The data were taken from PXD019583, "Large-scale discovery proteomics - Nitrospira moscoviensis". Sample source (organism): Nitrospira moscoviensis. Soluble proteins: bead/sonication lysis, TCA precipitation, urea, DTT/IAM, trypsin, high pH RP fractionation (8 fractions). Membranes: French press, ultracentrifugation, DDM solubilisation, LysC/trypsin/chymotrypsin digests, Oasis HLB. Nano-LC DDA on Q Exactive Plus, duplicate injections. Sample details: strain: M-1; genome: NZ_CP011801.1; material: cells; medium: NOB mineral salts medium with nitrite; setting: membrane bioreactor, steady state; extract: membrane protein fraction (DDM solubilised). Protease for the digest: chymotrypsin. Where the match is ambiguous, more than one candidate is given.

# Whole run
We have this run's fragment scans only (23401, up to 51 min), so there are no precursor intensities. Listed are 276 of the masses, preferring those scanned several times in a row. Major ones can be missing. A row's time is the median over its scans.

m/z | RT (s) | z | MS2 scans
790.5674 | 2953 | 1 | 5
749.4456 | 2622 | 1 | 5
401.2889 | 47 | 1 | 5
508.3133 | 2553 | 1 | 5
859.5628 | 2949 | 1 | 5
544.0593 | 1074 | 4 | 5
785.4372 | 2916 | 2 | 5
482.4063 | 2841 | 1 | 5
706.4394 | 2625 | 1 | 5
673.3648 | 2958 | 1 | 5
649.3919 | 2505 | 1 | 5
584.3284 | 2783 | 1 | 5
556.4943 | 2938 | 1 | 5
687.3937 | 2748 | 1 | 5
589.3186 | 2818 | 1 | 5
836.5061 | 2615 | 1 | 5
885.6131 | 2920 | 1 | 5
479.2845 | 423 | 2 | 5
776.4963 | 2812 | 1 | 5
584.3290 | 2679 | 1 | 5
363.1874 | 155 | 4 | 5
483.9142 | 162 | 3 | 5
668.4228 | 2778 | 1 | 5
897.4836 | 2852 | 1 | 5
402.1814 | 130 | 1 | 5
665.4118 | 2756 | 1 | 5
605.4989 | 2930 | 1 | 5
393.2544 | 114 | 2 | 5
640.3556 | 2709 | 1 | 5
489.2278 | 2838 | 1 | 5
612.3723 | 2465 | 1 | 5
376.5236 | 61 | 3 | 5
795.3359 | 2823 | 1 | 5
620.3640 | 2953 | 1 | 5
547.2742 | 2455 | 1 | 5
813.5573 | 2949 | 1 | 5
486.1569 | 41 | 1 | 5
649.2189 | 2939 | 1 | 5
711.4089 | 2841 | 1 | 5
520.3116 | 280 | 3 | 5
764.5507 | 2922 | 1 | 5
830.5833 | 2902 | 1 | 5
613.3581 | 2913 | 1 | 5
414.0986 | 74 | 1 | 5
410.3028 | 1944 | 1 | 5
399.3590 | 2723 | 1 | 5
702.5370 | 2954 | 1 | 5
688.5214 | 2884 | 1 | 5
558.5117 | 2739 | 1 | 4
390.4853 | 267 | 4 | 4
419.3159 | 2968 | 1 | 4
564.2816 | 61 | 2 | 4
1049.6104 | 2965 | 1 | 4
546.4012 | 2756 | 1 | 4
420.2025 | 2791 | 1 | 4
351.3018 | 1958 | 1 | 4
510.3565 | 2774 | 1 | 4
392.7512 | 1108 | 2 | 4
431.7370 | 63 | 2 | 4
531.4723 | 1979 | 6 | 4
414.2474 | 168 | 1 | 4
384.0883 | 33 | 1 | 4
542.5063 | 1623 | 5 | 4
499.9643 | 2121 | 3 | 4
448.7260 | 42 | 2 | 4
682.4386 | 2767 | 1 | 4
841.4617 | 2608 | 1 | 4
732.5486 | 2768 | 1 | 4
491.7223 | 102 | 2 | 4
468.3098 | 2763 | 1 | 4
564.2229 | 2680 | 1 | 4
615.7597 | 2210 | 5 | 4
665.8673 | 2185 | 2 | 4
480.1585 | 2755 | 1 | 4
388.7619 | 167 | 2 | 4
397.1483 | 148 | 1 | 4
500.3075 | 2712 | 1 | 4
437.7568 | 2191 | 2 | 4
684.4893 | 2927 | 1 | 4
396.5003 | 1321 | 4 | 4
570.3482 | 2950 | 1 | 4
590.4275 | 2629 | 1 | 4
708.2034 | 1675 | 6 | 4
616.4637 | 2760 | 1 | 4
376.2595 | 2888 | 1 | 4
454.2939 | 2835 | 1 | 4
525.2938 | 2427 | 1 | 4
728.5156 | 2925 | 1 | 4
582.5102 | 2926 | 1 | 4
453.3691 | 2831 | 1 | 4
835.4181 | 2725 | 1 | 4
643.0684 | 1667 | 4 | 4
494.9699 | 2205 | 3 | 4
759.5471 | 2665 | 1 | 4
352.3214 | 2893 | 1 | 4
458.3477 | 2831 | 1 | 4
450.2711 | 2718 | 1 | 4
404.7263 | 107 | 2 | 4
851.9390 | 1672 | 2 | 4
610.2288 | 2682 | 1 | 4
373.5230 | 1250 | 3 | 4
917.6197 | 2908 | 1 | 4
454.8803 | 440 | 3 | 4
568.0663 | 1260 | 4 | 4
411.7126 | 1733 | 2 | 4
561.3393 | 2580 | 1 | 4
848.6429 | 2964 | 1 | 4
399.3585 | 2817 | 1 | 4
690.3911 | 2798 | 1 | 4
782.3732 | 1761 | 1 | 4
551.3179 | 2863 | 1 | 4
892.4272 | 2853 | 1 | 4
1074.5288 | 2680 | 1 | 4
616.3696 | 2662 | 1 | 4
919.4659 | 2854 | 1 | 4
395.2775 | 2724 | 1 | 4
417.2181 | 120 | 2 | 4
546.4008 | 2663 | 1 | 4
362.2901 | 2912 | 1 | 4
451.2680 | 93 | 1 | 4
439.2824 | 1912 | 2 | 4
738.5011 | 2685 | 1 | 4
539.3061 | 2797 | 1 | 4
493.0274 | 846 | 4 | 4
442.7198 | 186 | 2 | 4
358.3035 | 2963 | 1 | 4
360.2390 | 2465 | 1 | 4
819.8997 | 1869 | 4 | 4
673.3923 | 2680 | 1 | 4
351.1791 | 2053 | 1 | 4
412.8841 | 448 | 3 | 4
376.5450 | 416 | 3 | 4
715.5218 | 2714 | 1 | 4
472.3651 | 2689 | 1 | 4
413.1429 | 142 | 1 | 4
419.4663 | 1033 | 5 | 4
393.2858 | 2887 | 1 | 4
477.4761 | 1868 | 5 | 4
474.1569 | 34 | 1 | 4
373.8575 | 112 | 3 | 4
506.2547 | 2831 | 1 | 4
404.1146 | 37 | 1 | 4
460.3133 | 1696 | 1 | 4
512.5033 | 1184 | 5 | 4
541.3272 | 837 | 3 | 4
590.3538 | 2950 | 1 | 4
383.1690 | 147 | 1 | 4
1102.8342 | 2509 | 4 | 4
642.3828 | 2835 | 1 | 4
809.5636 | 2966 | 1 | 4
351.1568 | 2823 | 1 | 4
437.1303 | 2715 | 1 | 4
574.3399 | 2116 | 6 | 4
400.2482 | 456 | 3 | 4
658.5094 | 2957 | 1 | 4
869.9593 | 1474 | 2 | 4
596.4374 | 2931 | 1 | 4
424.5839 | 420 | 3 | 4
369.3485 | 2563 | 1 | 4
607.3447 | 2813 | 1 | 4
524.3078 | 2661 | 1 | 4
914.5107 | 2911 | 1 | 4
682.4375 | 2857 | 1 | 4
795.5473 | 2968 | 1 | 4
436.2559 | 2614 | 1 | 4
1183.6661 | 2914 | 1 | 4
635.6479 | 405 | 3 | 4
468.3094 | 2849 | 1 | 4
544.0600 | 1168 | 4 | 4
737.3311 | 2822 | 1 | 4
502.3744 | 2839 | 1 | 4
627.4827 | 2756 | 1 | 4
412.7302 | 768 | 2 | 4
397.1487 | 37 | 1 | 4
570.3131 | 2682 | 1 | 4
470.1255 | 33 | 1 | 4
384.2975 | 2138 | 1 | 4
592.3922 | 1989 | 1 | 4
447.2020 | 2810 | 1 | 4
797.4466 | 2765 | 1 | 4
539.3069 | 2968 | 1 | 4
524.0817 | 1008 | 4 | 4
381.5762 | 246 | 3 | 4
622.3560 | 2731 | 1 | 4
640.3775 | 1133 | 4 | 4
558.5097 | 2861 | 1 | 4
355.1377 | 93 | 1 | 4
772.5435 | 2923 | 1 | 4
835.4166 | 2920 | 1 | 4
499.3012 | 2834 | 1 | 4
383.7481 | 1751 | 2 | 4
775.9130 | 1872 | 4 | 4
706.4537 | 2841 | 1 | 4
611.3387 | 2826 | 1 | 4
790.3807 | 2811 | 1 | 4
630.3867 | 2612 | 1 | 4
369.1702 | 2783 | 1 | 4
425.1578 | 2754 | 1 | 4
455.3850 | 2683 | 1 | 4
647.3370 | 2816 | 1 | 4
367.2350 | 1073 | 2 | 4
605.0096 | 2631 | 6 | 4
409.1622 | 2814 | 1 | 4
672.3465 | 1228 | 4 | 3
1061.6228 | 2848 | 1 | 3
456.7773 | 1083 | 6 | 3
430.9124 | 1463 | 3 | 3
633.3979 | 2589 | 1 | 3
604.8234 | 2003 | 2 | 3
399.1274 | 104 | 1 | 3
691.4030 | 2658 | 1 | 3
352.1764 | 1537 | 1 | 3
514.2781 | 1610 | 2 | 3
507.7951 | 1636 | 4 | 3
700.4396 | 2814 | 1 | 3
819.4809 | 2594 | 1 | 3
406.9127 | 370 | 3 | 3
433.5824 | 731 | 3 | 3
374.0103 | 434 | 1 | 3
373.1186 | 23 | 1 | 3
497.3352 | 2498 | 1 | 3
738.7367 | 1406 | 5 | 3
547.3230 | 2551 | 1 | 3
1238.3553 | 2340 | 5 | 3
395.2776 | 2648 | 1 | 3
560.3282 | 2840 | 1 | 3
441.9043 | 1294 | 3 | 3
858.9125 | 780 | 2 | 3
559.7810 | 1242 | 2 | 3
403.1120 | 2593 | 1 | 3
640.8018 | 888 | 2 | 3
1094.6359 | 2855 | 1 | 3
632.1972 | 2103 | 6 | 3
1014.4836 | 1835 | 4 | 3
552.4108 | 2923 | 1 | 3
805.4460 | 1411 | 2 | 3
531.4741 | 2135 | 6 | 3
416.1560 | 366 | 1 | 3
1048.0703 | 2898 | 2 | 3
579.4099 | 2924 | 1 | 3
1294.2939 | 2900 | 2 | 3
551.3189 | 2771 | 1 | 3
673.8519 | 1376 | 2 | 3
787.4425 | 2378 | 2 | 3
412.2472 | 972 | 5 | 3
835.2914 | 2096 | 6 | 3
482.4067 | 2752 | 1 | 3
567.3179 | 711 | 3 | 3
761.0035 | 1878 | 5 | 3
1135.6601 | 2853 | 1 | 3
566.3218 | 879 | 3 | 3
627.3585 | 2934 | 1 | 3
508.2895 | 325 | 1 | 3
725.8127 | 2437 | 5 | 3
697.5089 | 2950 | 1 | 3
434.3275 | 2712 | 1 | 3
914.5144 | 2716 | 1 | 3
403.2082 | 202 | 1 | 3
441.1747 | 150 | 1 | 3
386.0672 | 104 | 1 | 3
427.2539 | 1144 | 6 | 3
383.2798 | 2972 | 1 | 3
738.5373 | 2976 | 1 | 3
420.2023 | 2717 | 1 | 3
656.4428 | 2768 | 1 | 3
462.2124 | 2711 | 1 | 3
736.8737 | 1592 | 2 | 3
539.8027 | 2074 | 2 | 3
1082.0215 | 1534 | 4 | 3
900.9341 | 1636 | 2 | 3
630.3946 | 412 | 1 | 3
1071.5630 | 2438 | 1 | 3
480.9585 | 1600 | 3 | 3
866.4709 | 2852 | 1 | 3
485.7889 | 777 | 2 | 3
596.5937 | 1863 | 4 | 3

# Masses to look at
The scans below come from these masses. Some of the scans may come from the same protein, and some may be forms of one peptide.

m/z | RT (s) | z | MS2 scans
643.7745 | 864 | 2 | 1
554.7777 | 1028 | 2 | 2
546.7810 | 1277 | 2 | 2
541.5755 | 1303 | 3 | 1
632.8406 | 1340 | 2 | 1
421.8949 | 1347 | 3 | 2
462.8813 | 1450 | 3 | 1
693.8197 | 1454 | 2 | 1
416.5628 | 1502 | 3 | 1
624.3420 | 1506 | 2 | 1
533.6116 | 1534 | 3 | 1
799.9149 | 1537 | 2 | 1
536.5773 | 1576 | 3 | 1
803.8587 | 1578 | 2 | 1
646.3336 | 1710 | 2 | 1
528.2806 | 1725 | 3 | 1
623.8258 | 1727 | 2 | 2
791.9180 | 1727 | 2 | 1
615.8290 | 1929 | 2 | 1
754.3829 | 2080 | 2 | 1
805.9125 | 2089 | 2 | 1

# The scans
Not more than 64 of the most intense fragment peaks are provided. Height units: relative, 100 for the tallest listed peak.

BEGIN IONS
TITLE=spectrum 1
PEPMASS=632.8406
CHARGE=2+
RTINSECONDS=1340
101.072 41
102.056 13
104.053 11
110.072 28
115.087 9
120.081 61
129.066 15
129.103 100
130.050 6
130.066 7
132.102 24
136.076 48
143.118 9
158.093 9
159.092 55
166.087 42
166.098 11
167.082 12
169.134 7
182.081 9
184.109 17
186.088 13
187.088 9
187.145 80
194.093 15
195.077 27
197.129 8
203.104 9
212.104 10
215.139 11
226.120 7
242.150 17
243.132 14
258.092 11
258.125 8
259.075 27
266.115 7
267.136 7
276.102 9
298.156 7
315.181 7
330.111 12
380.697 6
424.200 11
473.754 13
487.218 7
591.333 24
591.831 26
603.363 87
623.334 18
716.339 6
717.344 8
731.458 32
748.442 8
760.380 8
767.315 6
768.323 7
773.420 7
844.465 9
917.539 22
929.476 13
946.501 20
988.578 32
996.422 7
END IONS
Possible sequences:
  QM(ox)AWKPRLAF via the M+1 peak [99%]
Protein: Alginate export domain-containing protein (NITMOv2_4425, A0A0K2GIM6)
Peak annotations: 101.072 is a1, 104.053 is Imm-M, 120.081 is Imm-F, 159.092 is Imm-W, 166.087 is y1, 212.104 is b2-CH4SO, 258.092 is b2-H2O, 259.075 is b2-NH3, 276.102 is b2, 330.111 is b3-NH3, 603.363 is y5, 623.334 is parent-H2O++, 731.458 is y6, 917.539 is y7, 988.578 is y8

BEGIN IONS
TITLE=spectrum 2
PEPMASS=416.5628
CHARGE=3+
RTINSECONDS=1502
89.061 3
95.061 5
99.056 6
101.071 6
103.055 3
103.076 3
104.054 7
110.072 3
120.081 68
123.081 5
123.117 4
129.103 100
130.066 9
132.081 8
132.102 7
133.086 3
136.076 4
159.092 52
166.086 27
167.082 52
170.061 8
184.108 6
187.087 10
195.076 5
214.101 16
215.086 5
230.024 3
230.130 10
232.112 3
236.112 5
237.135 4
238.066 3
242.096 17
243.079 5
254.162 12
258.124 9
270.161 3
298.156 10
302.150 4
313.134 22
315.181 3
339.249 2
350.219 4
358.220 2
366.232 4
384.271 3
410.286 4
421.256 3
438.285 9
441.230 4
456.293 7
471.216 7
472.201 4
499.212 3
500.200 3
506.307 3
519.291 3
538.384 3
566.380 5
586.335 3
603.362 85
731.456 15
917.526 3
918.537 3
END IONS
Possible sequences:
  QMAWKPRLAF [99%]
Protein: Alginate export domain-containing protein (NITMOv2_4425, A0A0K2GIM6)
Peak annotations: 101.071 is a1, 104.054 is Imm-M, 120.081 is Imm-F, 159.092 is Imm-W, 166.086 is y1, 230.130 is internal-AW-CO, 232.112 is a2, 242.096 is b2-H2O, 243.079 is b2-NH3, 254.162 is internal-PR, 258.124 is internal-AW, 313.134 is b3-H2O, 315.181 is internal-WK, 366.232 is y6++, 438.285 is internal-PRLA, 441.230 is b7-NH3++, 499.212 is b4-H2O, 500.200 is b4-NH3, 506.307 is y4, 586.335 is y5-NH3, 603.362 is y5, 731.456 is y6, 917.526 is y7, 918.537 is y7 M+1

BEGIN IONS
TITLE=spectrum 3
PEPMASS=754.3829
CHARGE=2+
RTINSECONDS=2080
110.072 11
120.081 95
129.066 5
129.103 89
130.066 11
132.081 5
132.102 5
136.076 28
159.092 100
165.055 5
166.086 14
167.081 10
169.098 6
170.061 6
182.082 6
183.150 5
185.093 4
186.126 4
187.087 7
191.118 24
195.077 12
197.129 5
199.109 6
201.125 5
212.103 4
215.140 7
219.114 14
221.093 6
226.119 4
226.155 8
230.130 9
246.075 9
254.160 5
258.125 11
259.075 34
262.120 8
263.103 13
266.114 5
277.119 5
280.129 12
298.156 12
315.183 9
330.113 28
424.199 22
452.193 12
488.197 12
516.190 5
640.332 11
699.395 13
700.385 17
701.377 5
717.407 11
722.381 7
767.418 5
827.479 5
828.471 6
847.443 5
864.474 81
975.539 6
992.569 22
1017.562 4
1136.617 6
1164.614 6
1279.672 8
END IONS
Possible sequences:
  (pyro)-QM(ox)AWKPRLAFNF [99%]
Protein: Alginate export domain-containing protein (NITMOv2_4425, A0A0K2GIM6)
Peak annotations: 120.081 is Imm-F, 159.092 is Imm-W, 166.086 is y1, 191.118 is internal-AF-CO, 195.077 is b2-CH4SO, 219.114 is internal-AF, 226.155 is internal-KP, 230.130 is internal-AW-CO, 254.160 is internal-PR, 258.125 is internal-AW, 259.075 is b2, 262.120 is y2-H2O, 263.103 is y2-NH3, 266.114 is b3-CH4SO, 280.129 is y2, 315.183 is internal-WK, 330.113 is b3, 452.193 is b4-CH4SO, 488.197 is a4, 516.190 is b4, 699.395 is internal-PRLAFN, 722.381 is parent-CH4SO++, 767.418 is y6, 847.443 is y7-NH3, 864.474 is y7, 975.539 is y8-NH3, 992.569 is y8, 1017.562 is b9-CH4SO

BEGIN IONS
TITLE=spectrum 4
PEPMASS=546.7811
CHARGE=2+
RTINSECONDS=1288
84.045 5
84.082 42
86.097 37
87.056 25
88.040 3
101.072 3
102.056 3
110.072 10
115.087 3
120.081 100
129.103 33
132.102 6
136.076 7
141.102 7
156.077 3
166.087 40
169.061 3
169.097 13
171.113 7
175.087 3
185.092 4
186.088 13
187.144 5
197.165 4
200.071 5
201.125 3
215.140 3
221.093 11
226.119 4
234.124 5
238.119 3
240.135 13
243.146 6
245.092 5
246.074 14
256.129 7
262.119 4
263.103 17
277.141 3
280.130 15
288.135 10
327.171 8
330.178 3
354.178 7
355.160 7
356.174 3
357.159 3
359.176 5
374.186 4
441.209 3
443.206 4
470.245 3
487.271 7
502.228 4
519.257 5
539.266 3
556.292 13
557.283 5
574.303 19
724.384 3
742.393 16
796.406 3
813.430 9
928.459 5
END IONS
Possible sequences:
  KNMLSPAANF [99%]
Protein: Alginate export domain-containing protein (NITMOv2_4425, A0A0K2GIM6)
Peak annotations: 84.082 is Imm-K-NH3, 86.097 is Imm-L/I, 87.056 is Imm-N, 120.081 is Imm-F, 141.102 is internal-PA-CO, 166.087 is y1, 169.097 is internal-PA, 185.092 is internal-SP, 186.088 is internal-AN, 201.125 is internal-LS, 226.119 is b2-NH3, 238.119 is internal-SPA-H2O, 240.135 is internal-PAA, 243.146 is b2, 256.129 is internal-SPA, 262.119 is y2-H2O, 263.103 is y2-NH3, 280.130 is y2, 354.178 is internal-PAAN, 356.174 is b3-H2O, 357.159 is b3-NH3, 359.176 is internal-NML, 374.186 is b3, 470.245 is b4-NH3, 487.271 is b4, 502.228 is y5-NH3, 519.257 is y5, 556.292 is b5-H2O, 574.303 is b5, 724.384 is b7-H2O, 742.393 is b7, 796.406 is b8-NH3, 813.430 is b8

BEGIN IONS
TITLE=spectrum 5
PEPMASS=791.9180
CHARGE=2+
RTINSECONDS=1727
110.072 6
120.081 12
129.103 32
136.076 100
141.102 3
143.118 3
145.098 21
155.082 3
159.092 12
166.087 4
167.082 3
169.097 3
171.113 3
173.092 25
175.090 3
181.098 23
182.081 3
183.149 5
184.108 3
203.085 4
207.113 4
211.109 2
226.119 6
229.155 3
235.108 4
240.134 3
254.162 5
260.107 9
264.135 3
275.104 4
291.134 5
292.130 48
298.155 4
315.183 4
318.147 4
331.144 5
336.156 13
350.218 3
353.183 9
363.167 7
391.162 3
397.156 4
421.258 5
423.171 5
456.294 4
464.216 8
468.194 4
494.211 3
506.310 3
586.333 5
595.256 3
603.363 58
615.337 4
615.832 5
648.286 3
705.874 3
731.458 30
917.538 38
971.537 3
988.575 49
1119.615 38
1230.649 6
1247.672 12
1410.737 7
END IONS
Against scan 2, this peptide measures about 335.15 Da heavier. Recurring here: that scan's y1, y4, y5, y6 and y7.
Possible sequences:
  TAYQMAWKPRLAF [99%]
Protein: Alginate export domain-containing protein (NITMOv2_4425, A0A0K2GIM6)
Peak annotations: 120.081 is Imm-F, 136.076 is Imm-Y, 145.098 is a2, 155.082 is b2-H2O, 159.092 is Imm-W, 166.087 is y1, 173.092 is b2, 175.090 is internal-MA-CO, 203.085 is internal-MA, 207.113 is internal-AY-CO, 235.108 is internal-AY, 254.162 is internal-PR, 260.107 is internal-QM, 264.135 is internal-YQ-CO, 292.130 is internal-YQ, 315.183 is internal-WK, 318.147 is b3-H2O, 331.144 is internal-QMA, 336.156 is b3, 363.167 is internal-AYQ, 423.171 is internal-YQM, 464.216 is b4, 494.211 is internal-AYQM, 506.310 is y4, 586.333 is y5-NH3, 595.256 is b5, 603.363 is y5, 615.832 is y10-NH3++, 648.286 is b6-H2O, 705.874 is y11++, 731.458 is y6, 917.538 is y7, 988.575 is y8, 1119.615 is y9, 1230.649 is y10-NH3, 1247.672 is y10, 1410.737 is y11

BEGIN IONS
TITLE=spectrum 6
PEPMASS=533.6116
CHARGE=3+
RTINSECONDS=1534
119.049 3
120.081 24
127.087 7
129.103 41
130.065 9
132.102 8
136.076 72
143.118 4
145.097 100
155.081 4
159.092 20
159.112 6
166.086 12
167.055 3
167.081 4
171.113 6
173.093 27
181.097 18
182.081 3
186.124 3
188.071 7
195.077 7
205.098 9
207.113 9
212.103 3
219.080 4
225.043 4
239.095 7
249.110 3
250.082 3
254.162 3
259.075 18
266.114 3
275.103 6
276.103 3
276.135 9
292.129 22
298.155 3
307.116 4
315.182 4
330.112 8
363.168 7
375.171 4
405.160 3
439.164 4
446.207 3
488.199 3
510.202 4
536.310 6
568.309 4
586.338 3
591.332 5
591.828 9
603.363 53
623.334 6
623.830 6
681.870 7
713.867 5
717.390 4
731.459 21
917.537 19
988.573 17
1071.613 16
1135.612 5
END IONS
Against scan 5, this peptide measures about 15.99 Da heavier. Shared peaks include scan 5's b2, y1, y5, y6, y7 and y8. Shifted by that mass, divided by the ion's charge: scan 5's y9 to 1135.612, y11++ to 713.867.
Possible sequences:
  TAYQM(ox)AWKPRLAF [99%]
Protein: Alginate export domain-containing protein (NITMOv2_4425, A0A0K2GIM6)
Peak annotations: 120.081 is Imm-F, 136.076 is Imm-Y, 145.097 is a2, 155.081 is b2-H2O, 159.092 is Imm-W, 166.086 is y1, 173.093 is b2, 219.080 is internal-M(ox)A, 254.162 is internal-PR, 276.103 is internal-QM(ox), 292.129 is internal-YQ, 315.182 is internal-WK, 363.168 is internal-AYQ, 405.160 is internal-M(ox)AW, 439.164 is internal-YQM(ox), 446.207 is b4-H2O, 510.202 is internal-AYQM(ox), 536.310 is y9-CH4SO++, 568.309 is y9++, 586.338 is y5-NH3, 603.363 is y5, 623.830 is y10-NH3++, 681.870 is y11-CH4SO++, 713.867 is y11++, 731.459 is y6, 917.537 is y7, 988.573 is y8, 1071.613 is y9-CH4SO, 1135.612 is y9

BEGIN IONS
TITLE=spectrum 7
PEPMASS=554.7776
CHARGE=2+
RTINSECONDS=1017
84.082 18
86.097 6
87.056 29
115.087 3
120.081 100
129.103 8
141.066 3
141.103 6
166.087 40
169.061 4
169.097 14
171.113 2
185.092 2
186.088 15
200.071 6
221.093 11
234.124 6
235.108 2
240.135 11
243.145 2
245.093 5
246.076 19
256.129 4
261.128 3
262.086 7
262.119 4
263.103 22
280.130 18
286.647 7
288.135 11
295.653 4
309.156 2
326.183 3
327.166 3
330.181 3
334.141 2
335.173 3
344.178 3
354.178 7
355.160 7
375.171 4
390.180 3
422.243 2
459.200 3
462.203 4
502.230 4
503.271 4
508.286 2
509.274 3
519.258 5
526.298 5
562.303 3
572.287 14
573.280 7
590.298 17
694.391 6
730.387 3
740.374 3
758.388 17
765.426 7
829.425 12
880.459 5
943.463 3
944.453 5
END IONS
Relative to scan 4, this peptide measures about 15.99 Da heavier. Recurring here: that scan's b2, y1, y2 and y5. Shifted by that mass: scan 4's b3 to 390.180, b4 to 503.271, b5 to 590.298, b7 to 758.388, b8 to 829.425.
Possible sequences:
  KNM(ox)LSPAANF [99%]
Protein: Alginate export domain-containing protein (NITMOv2_4425, A0A0K2GIM6)
Peak annotations: 84.082 is Imm-K-NH3, 86.097 is Imm-L/I, 87.056 is Imm-N, 120.081 is Imm-F, 141.103 is internal-PA-CO, 166.087 is y1, 169.097 is internal-PA, 185.092 is internal-SP, 186.088 is internal-AN, 240.135 is internal-PAA, 243.145 is b2, 256.129 is internal-SPA, 261.128 is internal-M(ox)L, 262.086 is internal-NM(ox), 262.119 is y2-H2O, 263.103 is y2-NH3, 280.130 is y2, 286.647 is b5-H2O++, 295.653 is b5++, 326.183 is b3-CH4SO, 327.166 is internal-SPAA, 334.141 is y3-NH3, 335.173 is b6-H2O++, 344.178 is b6++, 354.178 is internal-PAAN, 375.171 is internal-NM(ox)L, 390.180 is b3, 462.203 is internal-NM(ox)LS, 502.230 is y5-NH3, 503.271 is b4, 519.258 is y5, 526.298 is b5-CH4SO, 562.303 is a5, 572.287 is b5-H2O, 590.298 is b5, 694.391 is b7-CH4SO, 740.374 is b7-H2O, 758.388 is b7, 765.426 is b8-CH4SO, 829.425 is b8, 943.463 is b9

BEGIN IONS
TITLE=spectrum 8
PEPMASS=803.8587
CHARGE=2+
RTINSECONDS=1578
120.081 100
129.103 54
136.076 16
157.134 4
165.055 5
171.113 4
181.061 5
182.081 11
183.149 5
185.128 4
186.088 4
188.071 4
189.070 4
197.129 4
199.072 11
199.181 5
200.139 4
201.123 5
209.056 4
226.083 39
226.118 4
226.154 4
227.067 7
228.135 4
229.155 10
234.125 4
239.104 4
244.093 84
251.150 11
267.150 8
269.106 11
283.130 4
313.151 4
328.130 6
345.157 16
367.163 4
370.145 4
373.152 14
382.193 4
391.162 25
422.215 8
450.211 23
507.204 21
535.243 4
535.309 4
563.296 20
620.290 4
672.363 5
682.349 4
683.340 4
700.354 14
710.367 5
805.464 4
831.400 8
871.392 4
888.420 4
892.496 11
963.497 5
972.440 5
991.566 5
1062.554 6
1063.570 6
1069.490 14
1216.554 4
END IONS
Possible sequences:
  ENFFPTNHIHMGY [99%]
Protein: Alginate export domain-containing protein (NITMOv2_4425, A0A0K2GIM6)
Peak annotations: 120.081 is Imm-F, 136.076 is Imm-Y, 182.081 is y1, 189.070 is internal-MG, 226.083 is b2-H2O, 227.067 is b2-NH3, 239.104 is y2, 244.093 is b2, 251.150 is internal-HI, 269.106 is internal-HM, 313.151 is internal-PTN, 370.145 is y3, 373.152 is b3-H2O, 382.193 is internal-IHM, 391.162 is b3, 450.211 is internal-PTNH, 507.204 is y4, 535.243 is y9++, 563.296 is internal-PTNHI, 620.290 is y5, 700.354 is internal-PTNHIH, 871.392 is y7, 972.440 is y8, 1069.490 is y9, 1216.554 is y10

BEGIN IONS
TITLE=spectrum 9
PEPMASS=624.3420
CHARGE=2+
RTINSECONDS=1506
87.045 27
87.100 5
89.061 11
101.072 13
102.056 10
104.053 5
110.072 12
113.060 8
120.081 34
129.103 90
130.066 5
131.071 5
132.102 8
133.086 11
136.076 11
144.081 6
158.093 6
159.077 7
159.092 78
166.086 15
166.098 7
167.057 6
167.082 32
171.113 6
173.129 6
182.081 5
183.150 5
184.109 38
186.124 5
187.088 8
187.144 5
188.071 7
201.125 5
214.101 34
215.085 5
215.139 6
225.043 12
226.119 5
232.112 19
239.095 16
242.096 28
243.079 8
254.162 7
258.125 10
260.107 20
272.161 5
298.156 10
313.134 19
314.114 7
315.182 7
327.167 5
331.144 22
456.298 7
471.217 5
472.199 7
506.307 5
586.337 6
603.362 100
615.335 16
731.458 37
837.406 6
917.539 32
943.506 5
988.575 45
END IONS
Same neutral mass as scan 2, at another charge and at about the same time. The peaks in common include that scan's y1, y4, y5, y6 and y7.
Possible sequences:
  QMAWKPRLAF [99%]
Protein: Alginate export domain-containing protein (NITMOv2_4425, A0A0K2GIM6)
Peak annotations: 101.072 is a1, 104.053 is Imm-M, 120.081 is Imm-F, 159.092 is Imm-W, 166.086 is y1, 232.112 is a2, 242.096 is b2-H2O, 243.079 is b2-NH3, 254.162 is internal-PR, 258.125 is internal-AW, 260.107 is b2, 313.134 is b3-H2O, 314.114 is b3-NH3, 315.182 is internal-WK, 331.144 is b3, 506.307 is y4, 586.337 is y5-NH3, 603.362 is y5, 615.335 is parent-H2O++, 731.458 is y6, 917.539 is y7, 988.575 is y8

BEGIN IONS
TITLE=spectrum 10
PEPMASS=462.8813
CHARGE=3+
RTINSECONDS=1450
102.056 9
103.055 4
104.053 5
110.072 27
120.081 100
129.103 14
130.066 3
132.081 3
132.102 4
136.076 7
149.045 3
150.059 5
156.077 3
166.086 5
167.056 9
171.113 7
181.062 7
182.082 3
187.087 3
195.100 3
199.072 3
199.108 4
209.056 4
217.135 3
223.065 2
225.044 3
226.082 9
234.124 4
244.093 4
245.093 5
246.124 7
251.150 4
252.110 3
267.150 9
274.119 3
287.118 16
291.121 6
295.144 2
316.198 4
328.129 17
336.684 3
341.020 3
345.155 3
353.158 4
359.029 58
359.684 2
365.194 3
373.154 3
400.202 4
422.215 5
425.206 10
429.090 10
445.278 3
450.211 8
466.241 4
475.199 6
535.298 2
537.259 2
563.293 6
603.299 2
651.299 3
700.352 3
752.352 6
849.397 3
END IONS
Compared with scan 8, the neutral mass is about 220.08 Da lighter. Shared peaks include scan 8's b2. Moved by the same mass: that scan's y3 to 150.059 (y1 here), y4 to 287.118 (y2 here), y5 to 400.202 (y3 here), y7 to 651.299 (y5 here), y8 to 752.352 (y6 here).
Possible sequences:
  ENFFPTNHIHM [99%]
Protein: Alginate export domain-containing protein (NITMOv2_4425, A0A0K2GIM6)
Peak annotations: 102.056 is a1, 104.053 is Imm-M, 110.072 is Imm-H, 120.081 is Imm-F, 150.059 is y1, 171.113 is internal-PT-CO, 199.108 is internal-PT, 226.082 is b2-H2O, 244.093 is b2, 251.150 is internal-HI, 252.110 is internal-NH, 267.150 is internal-FF-CO, 287.118 is y2, 295.144 is internal-FF, 353.158 is internal-TNH, 365.194 is internal-NHI, 373.154 is b3-H2O, 400.202 is y3, 425.206 is y7++, 450.211 is internal-PTNH, 466.241 is internal-TNHI, 537.259 is y4, 563.293 is internal-PTNHI, 651.299 is y5, 700.352 is internal-PTNHIH, 752.352 is y6, 849.397 is y7

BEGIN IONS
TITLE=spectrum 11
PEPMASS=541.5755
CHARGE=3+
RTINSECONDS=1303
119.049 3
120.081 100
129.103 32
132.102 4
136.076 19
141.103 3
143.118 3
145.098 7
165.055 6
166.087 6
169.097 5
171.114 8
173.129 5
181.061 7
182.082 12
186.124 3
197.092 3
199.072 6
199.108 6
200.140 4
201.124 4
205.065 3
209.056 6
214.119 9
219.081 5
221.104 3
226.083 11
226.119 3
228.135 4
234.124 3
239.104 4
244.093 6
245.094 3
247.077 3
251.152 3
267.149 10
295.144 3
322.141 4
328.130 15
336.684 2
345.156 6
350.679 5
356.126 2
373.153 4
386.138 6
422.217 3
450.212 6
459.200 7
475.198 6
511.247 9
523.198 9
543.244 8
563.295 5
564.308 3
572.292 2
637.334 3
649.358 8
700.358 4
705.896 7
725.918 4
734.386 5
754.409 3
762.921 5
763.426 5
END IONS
Relative to scan 8, this peptide measures about 16.00 Da heavier. Recurring here: scan 8's b2, y1 and y2. Moved by the same mass, divided by the ion's charge: that scan's y3 to 386.138, y4 to 523.198, y9++ to 543.244.
Possible sequences:
  ENFFPTNHIHM(ox)GY [99%]
Protein: Alginate export domain-containing protein (NITMOv2_4425, A0A0K2GIM6)
Peak annotations: 120.081 is Imm-F, 136.076 is Imm-Y, 182.082 is y1, 226.083 is b2-H2O, 239.104 is y2, 244.093 is b2, 322.141 is y3-CH4SO, 373.153 is b3-H2O, 386.138 is y3, 450.212 is internal-PTNH, 459.200 is y4-CH4SO, 511.247 is y9-CH4SO++, 523.198 is y4, 543.244 is y9++, 563.295 is internal-PTNHI, 700.358 is internal-PTNHIH

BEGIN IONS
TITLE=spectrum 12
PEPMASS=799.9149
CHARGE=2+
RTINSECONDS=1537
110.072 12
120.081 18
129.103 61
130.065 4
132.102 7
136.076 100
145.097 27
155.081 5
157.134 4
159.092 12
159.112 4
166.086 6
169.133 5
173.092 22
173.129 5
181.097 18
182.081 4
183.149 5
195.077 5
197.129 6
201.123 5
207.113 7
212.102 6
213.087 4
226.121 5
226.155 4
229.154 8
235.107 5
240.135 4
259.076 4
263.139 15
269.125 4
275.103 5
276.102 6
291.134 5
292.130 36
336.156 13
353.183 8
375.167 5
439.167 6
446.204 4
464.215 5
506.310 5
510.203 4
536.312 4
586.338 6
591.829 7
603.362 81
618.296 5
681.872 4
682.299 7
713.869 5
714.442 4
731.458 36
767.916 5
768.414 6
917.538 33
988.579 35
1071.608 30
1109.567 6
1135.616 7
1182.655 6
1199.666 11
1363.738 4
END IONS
The same neutral mass as scan 6, at another charge and at about the same time. Shared peaks include that scan's b2, y1, y5, y6, y7, y8, y9 and y11++.
Possible sequences:
  TAYQM(ox)AWKPRLAF [99%]
Protein: Alginate export domain-containing protein (NITMOv2_4425, A0A0K2GIM6)
Peak annotations: 120.081 is Imm-F, 136.076 is Imm-Y, 145.097 is a2, 155.081 is b2-H2O, 159.092 is Imm-W, 166.086 is y1, 173.092 is b2, 207.113 is internal-AY-CO, 226.155 is internal-KP, 235.107 is internal-AY, 276.102 is internal-QM(ox), 292.130 is internal-YQ, 336.156 is b3, 439.167 is internal-YQM(ox), 446.204 is b4-H2O, 464.215 is b4, 506.310 is y4, 510.203 is internal-AYQM(ox), 586.338 is y5-NH3, 603.362 is y5, 681.872 is y11-CH4SO++, 713.869 is y11++, 731.458 is y6, 767.916 is parent-CH4SO++, 768.414 is parent-CH4SO++ M+1, 917.538 is y7, 988.579 is y8, 1071.608 is y9-CH4SO, 1135.616 is y9, 1199.666 is y10-CH4SO

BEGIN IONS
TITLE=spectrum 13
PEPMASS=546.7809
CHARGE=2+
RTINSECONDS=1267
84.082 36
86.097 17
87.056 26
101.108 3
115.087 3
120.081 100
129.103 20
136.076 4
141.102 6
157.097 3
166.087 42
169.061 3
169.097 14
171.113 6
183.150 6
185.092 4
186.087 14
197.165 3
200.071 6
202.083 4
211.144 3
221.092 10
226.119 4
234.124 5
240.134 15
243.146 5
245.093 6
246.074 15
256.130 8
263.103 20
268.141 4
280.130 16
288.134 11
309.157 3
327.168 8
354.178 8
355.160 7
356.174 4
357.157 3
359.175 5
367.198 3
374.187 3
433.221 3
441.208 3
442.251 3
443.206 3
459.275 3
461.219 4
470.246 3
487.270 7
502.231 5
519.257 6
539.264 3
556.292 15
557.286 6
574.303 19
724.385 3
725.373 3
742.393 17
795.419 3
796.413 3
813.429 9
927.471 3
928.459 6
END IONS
The same precursor as scan 4 and at about the same time. Shared peaks include scan 4's b3, b4, b5, b7, b8, y1, y2 and y5.
Possible sequences:
  KNMLSPAANF [99%]
Protein: Alginate export domain-containing protein (NITMOv2_4425, A0A0K2GIM6)
Peak annotations: 84.082 is Imm-K-NH3, 86.097 is Imm-L/I, 87.056 is Imm-N, 101.108 is a1, 120.081 is Imm-F, 141.102 is internal-PA-CO, 157.097 is internal-SP-CO, 166.087 is y1, 169.097 is internal-PA, 185.092 is internal-SP, 186.087 is internal-AN, 226.119 is b2-NH3, 240.134 is internal-PAA, 243.146 is b2, 256.130 is internal-SPA, 263.103 is y2-NH3, 280.130 is y2, 327.168 is internal-SPAA, 354.178 is internal-PAAN, 356.174 is b3-H2O, 357.157 is b3-NH3, 359.175 is internal-NML, 374.187 is b3, 459.275 is a4, 470.246 is b4-NH3, 487.270 is b4, 502.231 is y5-NH3, 519.257 is y5, 556.292 is b5-H2O, 574.303 is b5, 724.385 is b7-H2O, 725.373 is b7-NH3, 742.393 is b7, 795.419 is b8-H2O, 813.429 is b8, 927.471 is b9

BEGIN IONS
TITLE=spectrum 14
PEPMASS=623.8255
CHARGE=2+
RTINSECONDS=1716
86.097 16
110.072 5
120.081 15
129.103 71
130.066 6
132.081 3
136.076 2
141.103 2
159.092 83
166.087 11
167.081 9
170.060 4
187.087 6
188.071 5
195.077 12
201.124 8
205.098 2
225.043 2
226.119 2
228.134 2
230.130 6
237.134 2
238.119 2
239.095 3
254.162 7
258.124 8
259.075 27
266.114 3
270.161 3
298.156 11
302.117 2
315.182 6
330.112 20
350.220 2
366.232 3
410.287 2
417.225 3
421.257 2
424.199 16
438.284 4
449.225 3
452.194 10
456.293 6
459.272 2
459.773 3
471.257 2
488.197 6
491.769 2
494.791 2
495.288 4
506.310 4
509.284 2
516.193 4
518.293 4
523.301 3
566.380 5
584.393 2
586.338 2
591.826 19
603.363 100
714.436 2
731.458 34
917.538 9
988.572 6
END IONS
Compared with scan 3, the neutral mass is about 261.11 Da lighter. The peaks in common include that scan's b2, b3, b4 and y1. Moved by the same mass: scan 3's y6 to 506.310 (y4 here), y7 to 603.363 (y5 here), y8 to 731.458 (y6 here).
Possible sequences:
  (pyro)-QM(ox)AWKPRLAF [99%]
Protein: Alginate export domain-containing protein (NITMOv2_4425, A0A0K2GIM6)
Peak annotations: 86.097 is Imm-L/I, 120.081 is Imm-F, 159.092 is Imm-W, 166.087 is y1, 195.077 is b2-CH4SO, 230.130 is internal-AW-CO, 254.162 is internal-PR, 258.124 is internal-AW, 259.075 is b2, 266.114 is b3-CH4SO, 302.117 is a3, 315.182 is internal-WK, 330.112 is b3, 366.232 is y6++, 438.284 is internal-PRLA, 449.225 is b7++, 452.194 is b4-CH4SO, 459.272 is y7++, 488.197 is a4, 494.791 is y8++, 506.310 is y4, 516.193 is b4, 586.338 is y5-NH3, 591.826 is parent-CH4SO++, 603.363 is y5, 714.436 is y6-NH3, 731.458 is y6, 917.538 is y7, 988.572 is y8

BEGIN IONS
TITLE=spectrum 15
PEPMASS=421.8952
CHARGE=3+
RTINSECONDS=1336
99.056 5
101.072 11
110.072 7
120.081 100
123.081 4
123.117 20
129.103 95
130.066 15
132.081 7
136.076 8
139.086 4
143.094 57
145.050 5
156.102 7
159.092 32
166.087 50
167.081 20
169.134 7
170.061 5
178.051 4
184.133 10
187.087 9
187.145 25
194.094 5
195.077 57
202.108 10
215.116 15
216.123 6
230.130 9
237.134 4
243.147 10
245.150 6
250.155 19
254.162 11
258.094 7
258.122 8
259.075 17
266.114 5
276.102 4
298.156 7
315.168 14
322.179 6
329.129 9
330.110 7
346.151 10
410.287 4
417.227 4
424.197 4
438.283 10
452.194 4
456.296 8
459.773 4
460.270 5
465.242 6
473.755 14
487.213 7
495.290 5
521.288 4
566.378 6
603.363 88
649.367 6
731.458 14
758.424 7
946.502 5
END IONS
Compared with scan 9, this peptide measures about 15.99 Da heavier. Shared peaks include that scan's y1, y5 and y6. Moved by the same mass: scan 9's b2 to 276.102.
Possible sequences:
  QM(ox)AWKPRLAF [90%]
Protein: Alginate export domain-containing protein (NITMOv2_4425, A0A0K2GIM6)
Peak annotations: 101.072 is a1, 120.081 is Imm-F, 159.092 is Imm-W, 166.087 is y1, 258.094 is b2-H2O, 259.075 is b2-NH3, 276.102 is b2, 329.129 is b3-H2O, 330.110 is b3-NH3, 438.283 is internal-PRLA, 603.363 is y5, 731.458 is y6

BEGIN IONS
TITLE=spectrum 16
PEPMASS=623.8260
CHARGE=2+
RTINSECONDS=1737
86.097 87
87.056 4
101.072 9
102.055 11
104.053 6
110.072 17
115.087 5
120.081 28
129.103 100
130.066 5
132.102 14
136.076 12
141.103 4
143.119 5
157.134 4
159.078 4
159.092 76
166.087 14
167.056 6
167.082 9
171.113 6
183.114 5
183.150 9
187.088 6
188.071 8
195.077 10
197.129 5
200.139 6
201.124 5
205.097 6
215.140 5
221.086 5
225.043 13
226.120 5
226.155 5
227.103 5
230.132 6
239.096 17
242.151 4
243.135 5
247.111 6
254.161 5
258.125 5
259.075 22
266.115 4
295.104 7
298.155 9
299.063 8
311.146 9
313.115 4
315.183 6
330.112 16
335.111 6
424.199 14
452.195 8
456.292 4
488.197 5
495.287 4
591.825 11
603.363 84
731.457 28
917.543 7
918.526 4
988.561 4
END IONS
The same precursor as scan 14 and at about the same time. Recurring here: scan 14's b2, b3, y1, y5, y6 and y7.
Possible sequences:
  (pyro)-QM(ox)AWKPRLAF [99%]
Protein: Alginate export domain-containing protein (NITMOv2_4425, A0A0K2GIM6)
Peak annotations: 86.097 is Imm-L/I, 101.072 is Imm-Q, 104.053 is Imm-M, 120.081 is Imm-F, 159.092 is Imm-W, 166.087 is y1, 195.077 is b2-CH4SO, 226.155 is internal-KP, 254.161 is internal-PR, 258.125 is internal-AW, 259.075 is b2, 266.115 is b3-CH4SO, 315.183 is internal-WK, 330.112 is b3, 452.195 is b4-CH4SO, 591.825 is parent-CH4SO++, 603.363 is y5, 731.457 is y6, 917.543 is y7

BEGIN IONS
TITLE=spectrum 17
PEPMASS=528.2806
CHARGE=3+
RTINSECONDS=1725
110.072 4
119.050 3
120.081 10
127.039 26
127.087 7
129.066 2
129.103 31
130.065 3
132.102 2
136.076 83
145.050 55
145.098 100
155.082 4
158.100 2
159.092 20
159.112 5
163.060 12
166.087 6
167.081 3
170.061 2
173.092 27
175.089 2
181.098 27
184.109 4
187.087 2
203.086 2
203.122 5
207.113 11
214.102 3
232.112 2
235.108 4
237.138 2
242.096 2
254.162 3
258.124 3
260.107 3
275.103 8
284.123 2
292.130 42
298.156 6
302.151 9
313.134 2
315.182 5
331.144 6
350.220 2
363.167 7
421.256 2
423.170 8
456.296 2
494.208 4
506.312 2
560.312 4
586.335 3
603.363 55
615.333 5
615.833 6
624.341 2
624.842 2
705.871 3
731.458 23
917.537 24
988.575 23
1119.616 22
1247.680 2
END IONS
Same neutral mass as scan 5, at another charge and at about the same time. Recurring here: scan 5's y4, y5, y6, y7, y8, y9, y10 and y11++.
Possible sequences:
  TAYQMAWKPRLAF [99%]
Protein: Alginate export domain-containing protein (NITMOv2_4425, A0A0K2GIM6)
Peak annotations: 120.081 is Imm-F, 136.076 is Imm-Y, 145.098 is a2, 155.082 is b2-H2O, 159.092 is Imm-W, 166.087 is y1, 173.092 is b2, 175.089 is internal-MA-CO, 203.086 is internal-MA, 207.113 is internal-AY-CO, 232.112 is internal-QM-CO, 235.108 is internal-AY, 254.162 is internal-PR, 258.124 is internal-AW, 260.107 is internal-QM, 292.130 is internal-YQ, 315.182 is internal-WK, 331.144 is internal-QMA, 363.167 is internal-AYQ, 423.170 is internal-YQM, 494.208 is internal-AYQM, 506.312 is y4, 560.312 is y9++, 586.335 is y5-NH3, 603.363 is y5, 615.833 is y10-NH3++, 624.341 is y10++, 624.842 is y10++ M+1, 705.871 is y11++, 731.458 is y6, 917.537 is y7, 988.575 is y8, 1119.616 is y9, 1247.680 is y10

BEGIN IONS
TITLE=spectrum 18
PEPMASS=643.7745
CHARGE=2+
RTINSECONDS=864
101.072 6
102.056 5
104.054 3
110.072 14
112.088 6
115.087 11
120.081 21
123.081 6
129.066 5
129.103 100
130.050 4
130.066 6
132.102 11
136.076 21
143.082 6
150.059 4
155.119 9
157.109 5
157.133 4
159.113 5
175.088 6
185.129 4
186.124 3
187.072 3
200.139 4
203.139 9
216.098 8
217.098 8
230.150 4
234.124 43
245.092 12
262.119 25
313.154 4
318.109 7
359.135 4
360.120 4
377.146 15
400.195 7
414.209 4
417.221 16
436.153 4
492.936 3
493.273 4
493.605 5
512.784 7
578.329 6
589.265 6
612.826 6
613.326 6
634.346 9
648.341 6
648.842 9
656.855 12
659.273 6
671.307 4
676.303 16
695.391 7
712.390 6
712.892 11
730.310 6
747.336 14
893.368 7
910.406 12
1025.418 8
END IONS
Possible sequences:
  NFDYASGDGRAN [99%]
Protein: Alginate export domain-containing protein (NITMOv2_4425, A0A0K2GIM6)
Peak annotations: 112.088 is Imm-R-NH3, 120.081 is Imm-F, 136.076 is Imm-Y, 187.072 is y2-NH3, 216.098 is internal-ASG, 234.124 is a2, 245.092 is b2-NH3, 262.119 is b2, 359.135 is b3-H2O, 360.120 is b3-NH3, 377.146 is b3, 400.195 is y4-NH3, 417.221 is y4, 589.265 is y6, 659.273 is y7-NH3, 676.303 is y7, 730.310 is y8-NH3, 747.336 is y8, 893.368 is y9-NH3, 910.406 is y9, 1025.418 is y10

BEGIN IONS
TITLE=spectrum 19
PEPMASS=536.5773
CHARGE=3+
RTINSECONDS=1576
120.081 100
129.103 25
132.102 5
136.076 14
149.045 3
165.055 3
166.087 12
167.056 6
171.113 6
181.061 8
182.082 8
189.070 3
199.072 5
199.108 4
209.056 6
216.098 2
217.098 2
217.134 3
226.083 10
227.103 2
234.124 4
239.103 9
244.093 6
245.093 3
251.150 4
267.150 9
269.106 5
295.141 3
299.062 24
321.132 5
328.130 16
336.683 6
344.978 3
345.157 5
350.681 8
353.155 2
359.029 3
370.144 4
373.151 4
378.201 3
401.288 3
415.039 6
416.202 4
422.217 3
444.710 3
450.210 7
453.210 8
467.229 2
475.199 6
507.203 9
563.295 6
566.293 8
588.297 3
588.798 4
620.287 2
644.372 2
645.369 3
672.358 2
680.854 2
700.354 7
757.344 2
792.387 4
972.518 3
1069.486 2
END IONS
Possible sequences:
  ENFFPTNHIHMGY via the M+1 peak [99%]
Protein: Alginate export domain-containing protein (NITMOv2_4425, A0A0K2GIM6)
Peak annotations: 120.081 is Imm-F, 136.076 is Imm-Y, 182.082 is y1, 216.098 is a2, 226.083 is b2-H2O, 239.103 is y2, 244.093 is b2, 353.155 is internal-TNH, 370.144 is y3, 373.151 is b3-H2O, 450.210 is internal-PTNH, 507.203 is y4, 563.295 is internal-PTNHI, 620.287 is y5, 700.354 is internal-PTNHIH, 757.344 is y6, 1069.486 is y9

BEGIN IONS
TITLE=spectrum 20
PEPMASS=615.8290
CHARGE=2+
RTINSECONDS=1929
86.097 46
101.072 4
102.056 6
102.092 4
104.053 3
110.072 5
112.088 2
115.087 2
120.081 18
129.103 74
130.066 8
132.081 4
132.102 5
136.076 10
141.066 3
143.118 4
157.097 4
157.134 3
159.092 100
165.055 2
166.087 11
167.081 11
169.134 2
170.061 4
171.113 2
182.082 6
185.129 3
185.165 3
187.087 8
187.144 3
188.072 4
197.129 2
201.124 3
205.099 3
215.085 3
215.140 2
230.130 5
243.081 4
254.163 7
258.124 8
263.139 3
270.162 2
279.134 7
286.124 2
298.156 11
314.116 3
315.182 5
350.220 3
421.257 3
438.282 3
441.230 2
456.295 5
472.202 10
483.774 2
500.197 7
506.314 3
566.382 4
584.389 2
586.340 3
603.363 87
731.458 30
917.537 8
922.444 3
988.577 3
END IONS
Relative to scan 14, this peptide measures about 15.99 Da lighter. Recurring here: that scan's y1, y4, y5, y6, y7 and y8. Moved by the same mass, divided by the ion's charge: scan 14's b2 to 243.081, b3 to 314.116, b4 to 500.197, b7++ to 441.230.
Possible sequences:
  (pyro)-QMAWKPRLAF [99%]
Protein: Alginate export domain-containing protein (NITMOv2_4425, A0A0K2GIM6)
Peak annotations: 86.097 is Imm-L/I, 101.072 is Imm-Q, 104.053 is Imm-M, 112.088 is Imm-R-NH3, 120.081 is Imm-F, 157.134 is internal-LA-CO, 159.092 is Imm-W, 166.087 is y1, 185.129 is internal-LA, 215.085 is a2, 230.130 is internal-AW-CO, 243.081 is b2, 254.163 is internal-PR, 258.124 is internal-AW, 286.124 is a3, 314.116 is b3, 315.182 is internal-WK, 438.282 is internal-PRLA, 441.230 is b7++, 472.202 is a4, 500.197 is b4, 506.314 is y4, 586.340 is y5-NH3, 603.363 is y5, 731.458 is y6, 917.537 is y7, 988.577 is y8

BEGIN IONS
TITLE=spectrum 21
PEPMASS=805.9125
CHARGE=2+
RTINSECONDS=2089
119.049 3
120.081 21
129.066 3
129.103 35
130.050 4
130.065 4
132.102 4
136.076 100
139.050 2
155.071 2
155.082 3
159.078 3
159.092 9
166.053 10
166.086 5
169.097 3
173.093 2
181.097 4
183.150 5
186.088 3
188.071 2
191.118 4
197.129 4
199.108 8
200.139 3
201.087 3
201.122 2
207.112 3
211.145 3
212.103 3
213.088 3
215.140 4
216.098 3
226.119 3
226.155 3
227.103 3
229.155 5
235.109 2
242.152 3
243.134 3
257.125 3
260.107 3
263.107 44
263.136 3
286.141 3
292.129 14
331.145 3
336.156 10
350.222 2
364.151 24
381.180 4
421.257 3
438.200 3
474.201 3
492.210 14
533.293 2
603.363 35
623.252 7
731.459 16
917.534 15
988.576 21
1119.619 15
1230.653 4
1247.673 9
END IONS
Against scan 5, this peptide measures about 27.99 Da heavier. Shared peaks include scan 5's y1, y5, y6, y7, y8, y9 and y10. Shifted by that mass: that scan's b2 to 201.087, b3 to 364.151, b4 to 492.210, b5 to 623.252.
Possible sequences:
  (fo)-TAYQMAWKPRLAF [90%]
Protein: Alginate export domain-containing protein (NITMOv2_4425, A0A0K2GIM6)
Peak annotations: 120.081 is Imm-F, 130.050 is b1, 136.076 is Imm-Y, 159.092 is Imm-W, 166.086 is y1, 173.093 is a2, 201.087 is b2, 207.112 is internal-AY-CO, 226.155 is internal-KP, 235.109 is internal-AY, 260.107 is internal-QM, 292.129 is internal-YQ, 331.145 is internal-QMA, 336.156 is a3, 364.151 is b3, 474.201 is b4-H2O, 492.210 is b4, 603.363 is y5, 623.252 is b5, 731.459 is y6, 917.534 is y7, 988.576 is y8, 1119.619 is y9, 1230.653 is y10-NH3, 1247.673 is y10

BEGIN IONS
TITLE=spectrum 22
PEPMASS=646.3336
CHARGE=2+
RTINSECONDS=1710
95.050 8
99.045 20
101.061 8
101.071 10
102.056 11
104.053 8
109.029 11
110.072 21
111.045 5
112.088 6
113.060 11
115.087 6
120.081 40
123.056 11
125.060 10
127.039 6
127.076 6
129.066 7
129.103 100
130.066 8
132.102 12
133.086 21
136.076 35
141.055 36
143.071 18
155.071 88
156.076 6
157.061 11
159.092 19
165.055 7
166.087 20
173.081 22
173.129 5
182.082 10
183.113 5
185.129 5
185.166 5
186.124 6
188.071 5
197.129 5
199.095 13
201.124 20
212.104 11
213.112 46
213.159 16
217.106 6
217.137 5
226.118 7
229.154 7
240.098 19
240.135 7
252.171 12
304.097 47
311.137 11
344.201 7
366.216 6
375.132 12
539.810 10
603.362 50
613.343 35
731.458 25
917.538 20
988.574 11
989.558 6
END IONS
Relative to scan 15, the neutral mass is about 27.99 Da heavier. Shared peaks include that scan's y1, y5 and y6. Moved by the same mass: scan 15's b2 to 304.097.
Possible sequences:
  (fo)-QM(ox)AWKPRLAF [90%]
Protein: Alginate export domain-containing protein (NITMOv2_4425, A0A0K2GIM6)
Peak annotations: 101.071 is Imm-Q, 104.053 is Imm-M, 112.088 is Imm-R-NH3, 120.081 is Imm-F, 129.066 is a1, 157.061 is b1, 159.092 is Imm-W, 166.087 is y1, 240.098 is b2-CH4SO, 304.097 is b2, 311.137 is b3-CH4SO, 375.132 is b3, 603.362 is y5, 731.458 is y6, 917.538 is y7, 988.574 is y8

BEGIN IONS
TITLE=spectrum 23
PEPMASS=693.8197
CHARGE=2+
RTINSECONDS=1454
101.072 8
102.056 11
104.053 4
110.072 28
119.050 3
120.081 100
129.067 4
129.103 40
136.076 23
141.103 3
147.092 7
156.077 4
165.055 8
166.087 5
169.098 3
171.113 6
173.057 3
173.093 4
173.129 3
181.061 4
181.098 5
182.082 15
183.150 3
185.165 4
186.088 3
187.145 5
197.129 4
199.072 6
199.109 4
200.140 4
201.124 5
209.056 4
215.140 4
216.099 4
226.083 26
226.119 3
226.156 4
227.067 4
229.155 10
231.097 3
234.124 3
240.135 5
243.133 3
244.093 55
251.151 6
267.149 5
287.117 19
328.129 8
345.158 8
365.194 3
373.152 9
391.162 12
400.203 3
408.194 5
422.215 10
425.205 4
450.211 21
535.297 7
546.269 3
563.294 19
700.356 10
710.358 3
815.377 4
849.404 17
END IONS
The same neutral mass as scan 10, in a different charge state and at about the same time. Recurring here: that scan's b2, y2, y3, y7 and y7++.
Possible sequences:
  ENFFPTNHIHM [99%]
Protein: Alginate export domain-containing protein (NITMOv2_4425, A0A0K2GIM6)
Peak annotations: 102.056 is a1, 104.053 is Imm-M, 110.072 is Imm-H, 120.081 is Imm-F, 171.113 is internal-PT-CO, 181.098 is internal-PT-H2O, 199.109 is internal-PT, 216.099 is a2, 226.083 is b2-H2O, 227.067 is b2-NH3, 244.093 is b2, 251.151 is internal-HI, 287.117 is y2, 365.194 is internal-NHI, 373.152 is b3-H2O, 391.162 is b3, 400.203 is y3, 425.205 is y7++, 450.211 is internal-PTNH, 563.294 is internal-PTNHI, 700.356 is internal-PTNHIH, 849.404 is y7

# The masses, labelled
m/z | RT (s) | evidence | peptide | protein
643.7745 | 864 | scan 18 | NFDYASGDGRAN | Alginate export domain-containing protein (A0A0K2GIM6)
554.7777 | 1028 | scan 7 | KNM(ox)LSPAANF | Alginate export domain-containing protein (A0A0K2GIM6)
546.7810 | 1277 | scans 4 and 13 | KNMLSPAANF | Alginate export domain-containing protein (A0A0K2GIM6)
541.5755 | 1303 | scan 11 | ENFFPTNHIHM(ox)GY | Alginate export domain-containing protein (A0A0K2GIM6)
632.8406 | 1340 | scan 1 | QM(ox)AWKPRLAF via the M+1 peak | Alginate export domain-containing protein (A0A0K2GIM6)
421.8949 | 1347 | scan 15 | QM(ox)AWKPRLAF | Alginate export domain-containing protein (A0A0K2GIM6)
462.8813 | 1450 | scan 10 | ENFFPTNHIHM | Alginate export domain-containing protein (A0A0K2GIM6)
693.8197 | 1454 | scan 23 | ENFFPTNHIHM | Alginate export domain-containing protein (A0A0K2GIM6)
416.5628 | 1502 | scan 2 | QMAWKPRLAF | Alginate export domain-containing protein (A0A0K2GIM6)
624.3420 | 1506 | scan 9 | QMAWKPRLAF | Alginate export domain-containing protein (A0A0K2GIM6)
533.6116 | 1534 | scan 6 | TAYQM(ox)AWKPRLAF | Alginate export domain-containing protein (A0A0K2GIM6)
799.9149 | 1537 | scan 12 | TAYQM(ox)AWKPRLAF | Alginate export domain-containing protein (A0A0K2GIM6)
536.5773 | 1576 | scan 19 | ENFFPTNHIHMGY via the M+1 peak | Alginate export domain-containing protein (A0A0K2GIM6)
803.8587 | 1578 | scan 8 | ENFFPTNHIHMGY | Alginate export domain-containing protein (A0A0K2GIM6)
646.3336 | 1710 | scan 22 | (fo)-QM(ox)AWKPRLAF | Alginate export domain-containing protein (A0A0K2GIM6)
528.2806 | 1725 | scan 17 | TAYQMAWKPRLAF | Alginate export domain-containing protein (A0A0K2GIM6)
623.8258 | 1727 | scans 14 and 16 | (pyro)-QM(ox)AWKPRLAF | Alginate export domain-containing protein (A0A0K2GIM6)
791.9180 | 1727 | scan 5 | TAYQMAWKPRLAF | Alginate export domain-containing protein (A0A0K2GIM6)
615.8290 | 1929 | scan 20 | (pyro)-QMAWKPRLAF | Alginate export domain-containing protein (A0A0K2GIM6)
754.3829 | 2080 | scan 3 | (pyro)-QM(ox)AWKPRLAFNF | Alginate export domain-containing protein (A0A0K2GIM6)
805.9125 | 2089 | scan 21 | (fo)-TAYQMAWKPRLAF | Alginate export domain-containing protein (A0A0K2GIM6)

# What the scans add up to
- Scans 1, 2, 3, 4, 5, 6, 7, 8, 9, 10, 11, 12, 13, 14, 15, 16, 17, 18, 19, 20, 21, 22 and 23: 7 peptides of Alginate export domain-containing protein (NITMOv2_4425, A0A0K2GIM6). These scans cover residues 400-424, 441-453 and 460-469 of its 568 residues.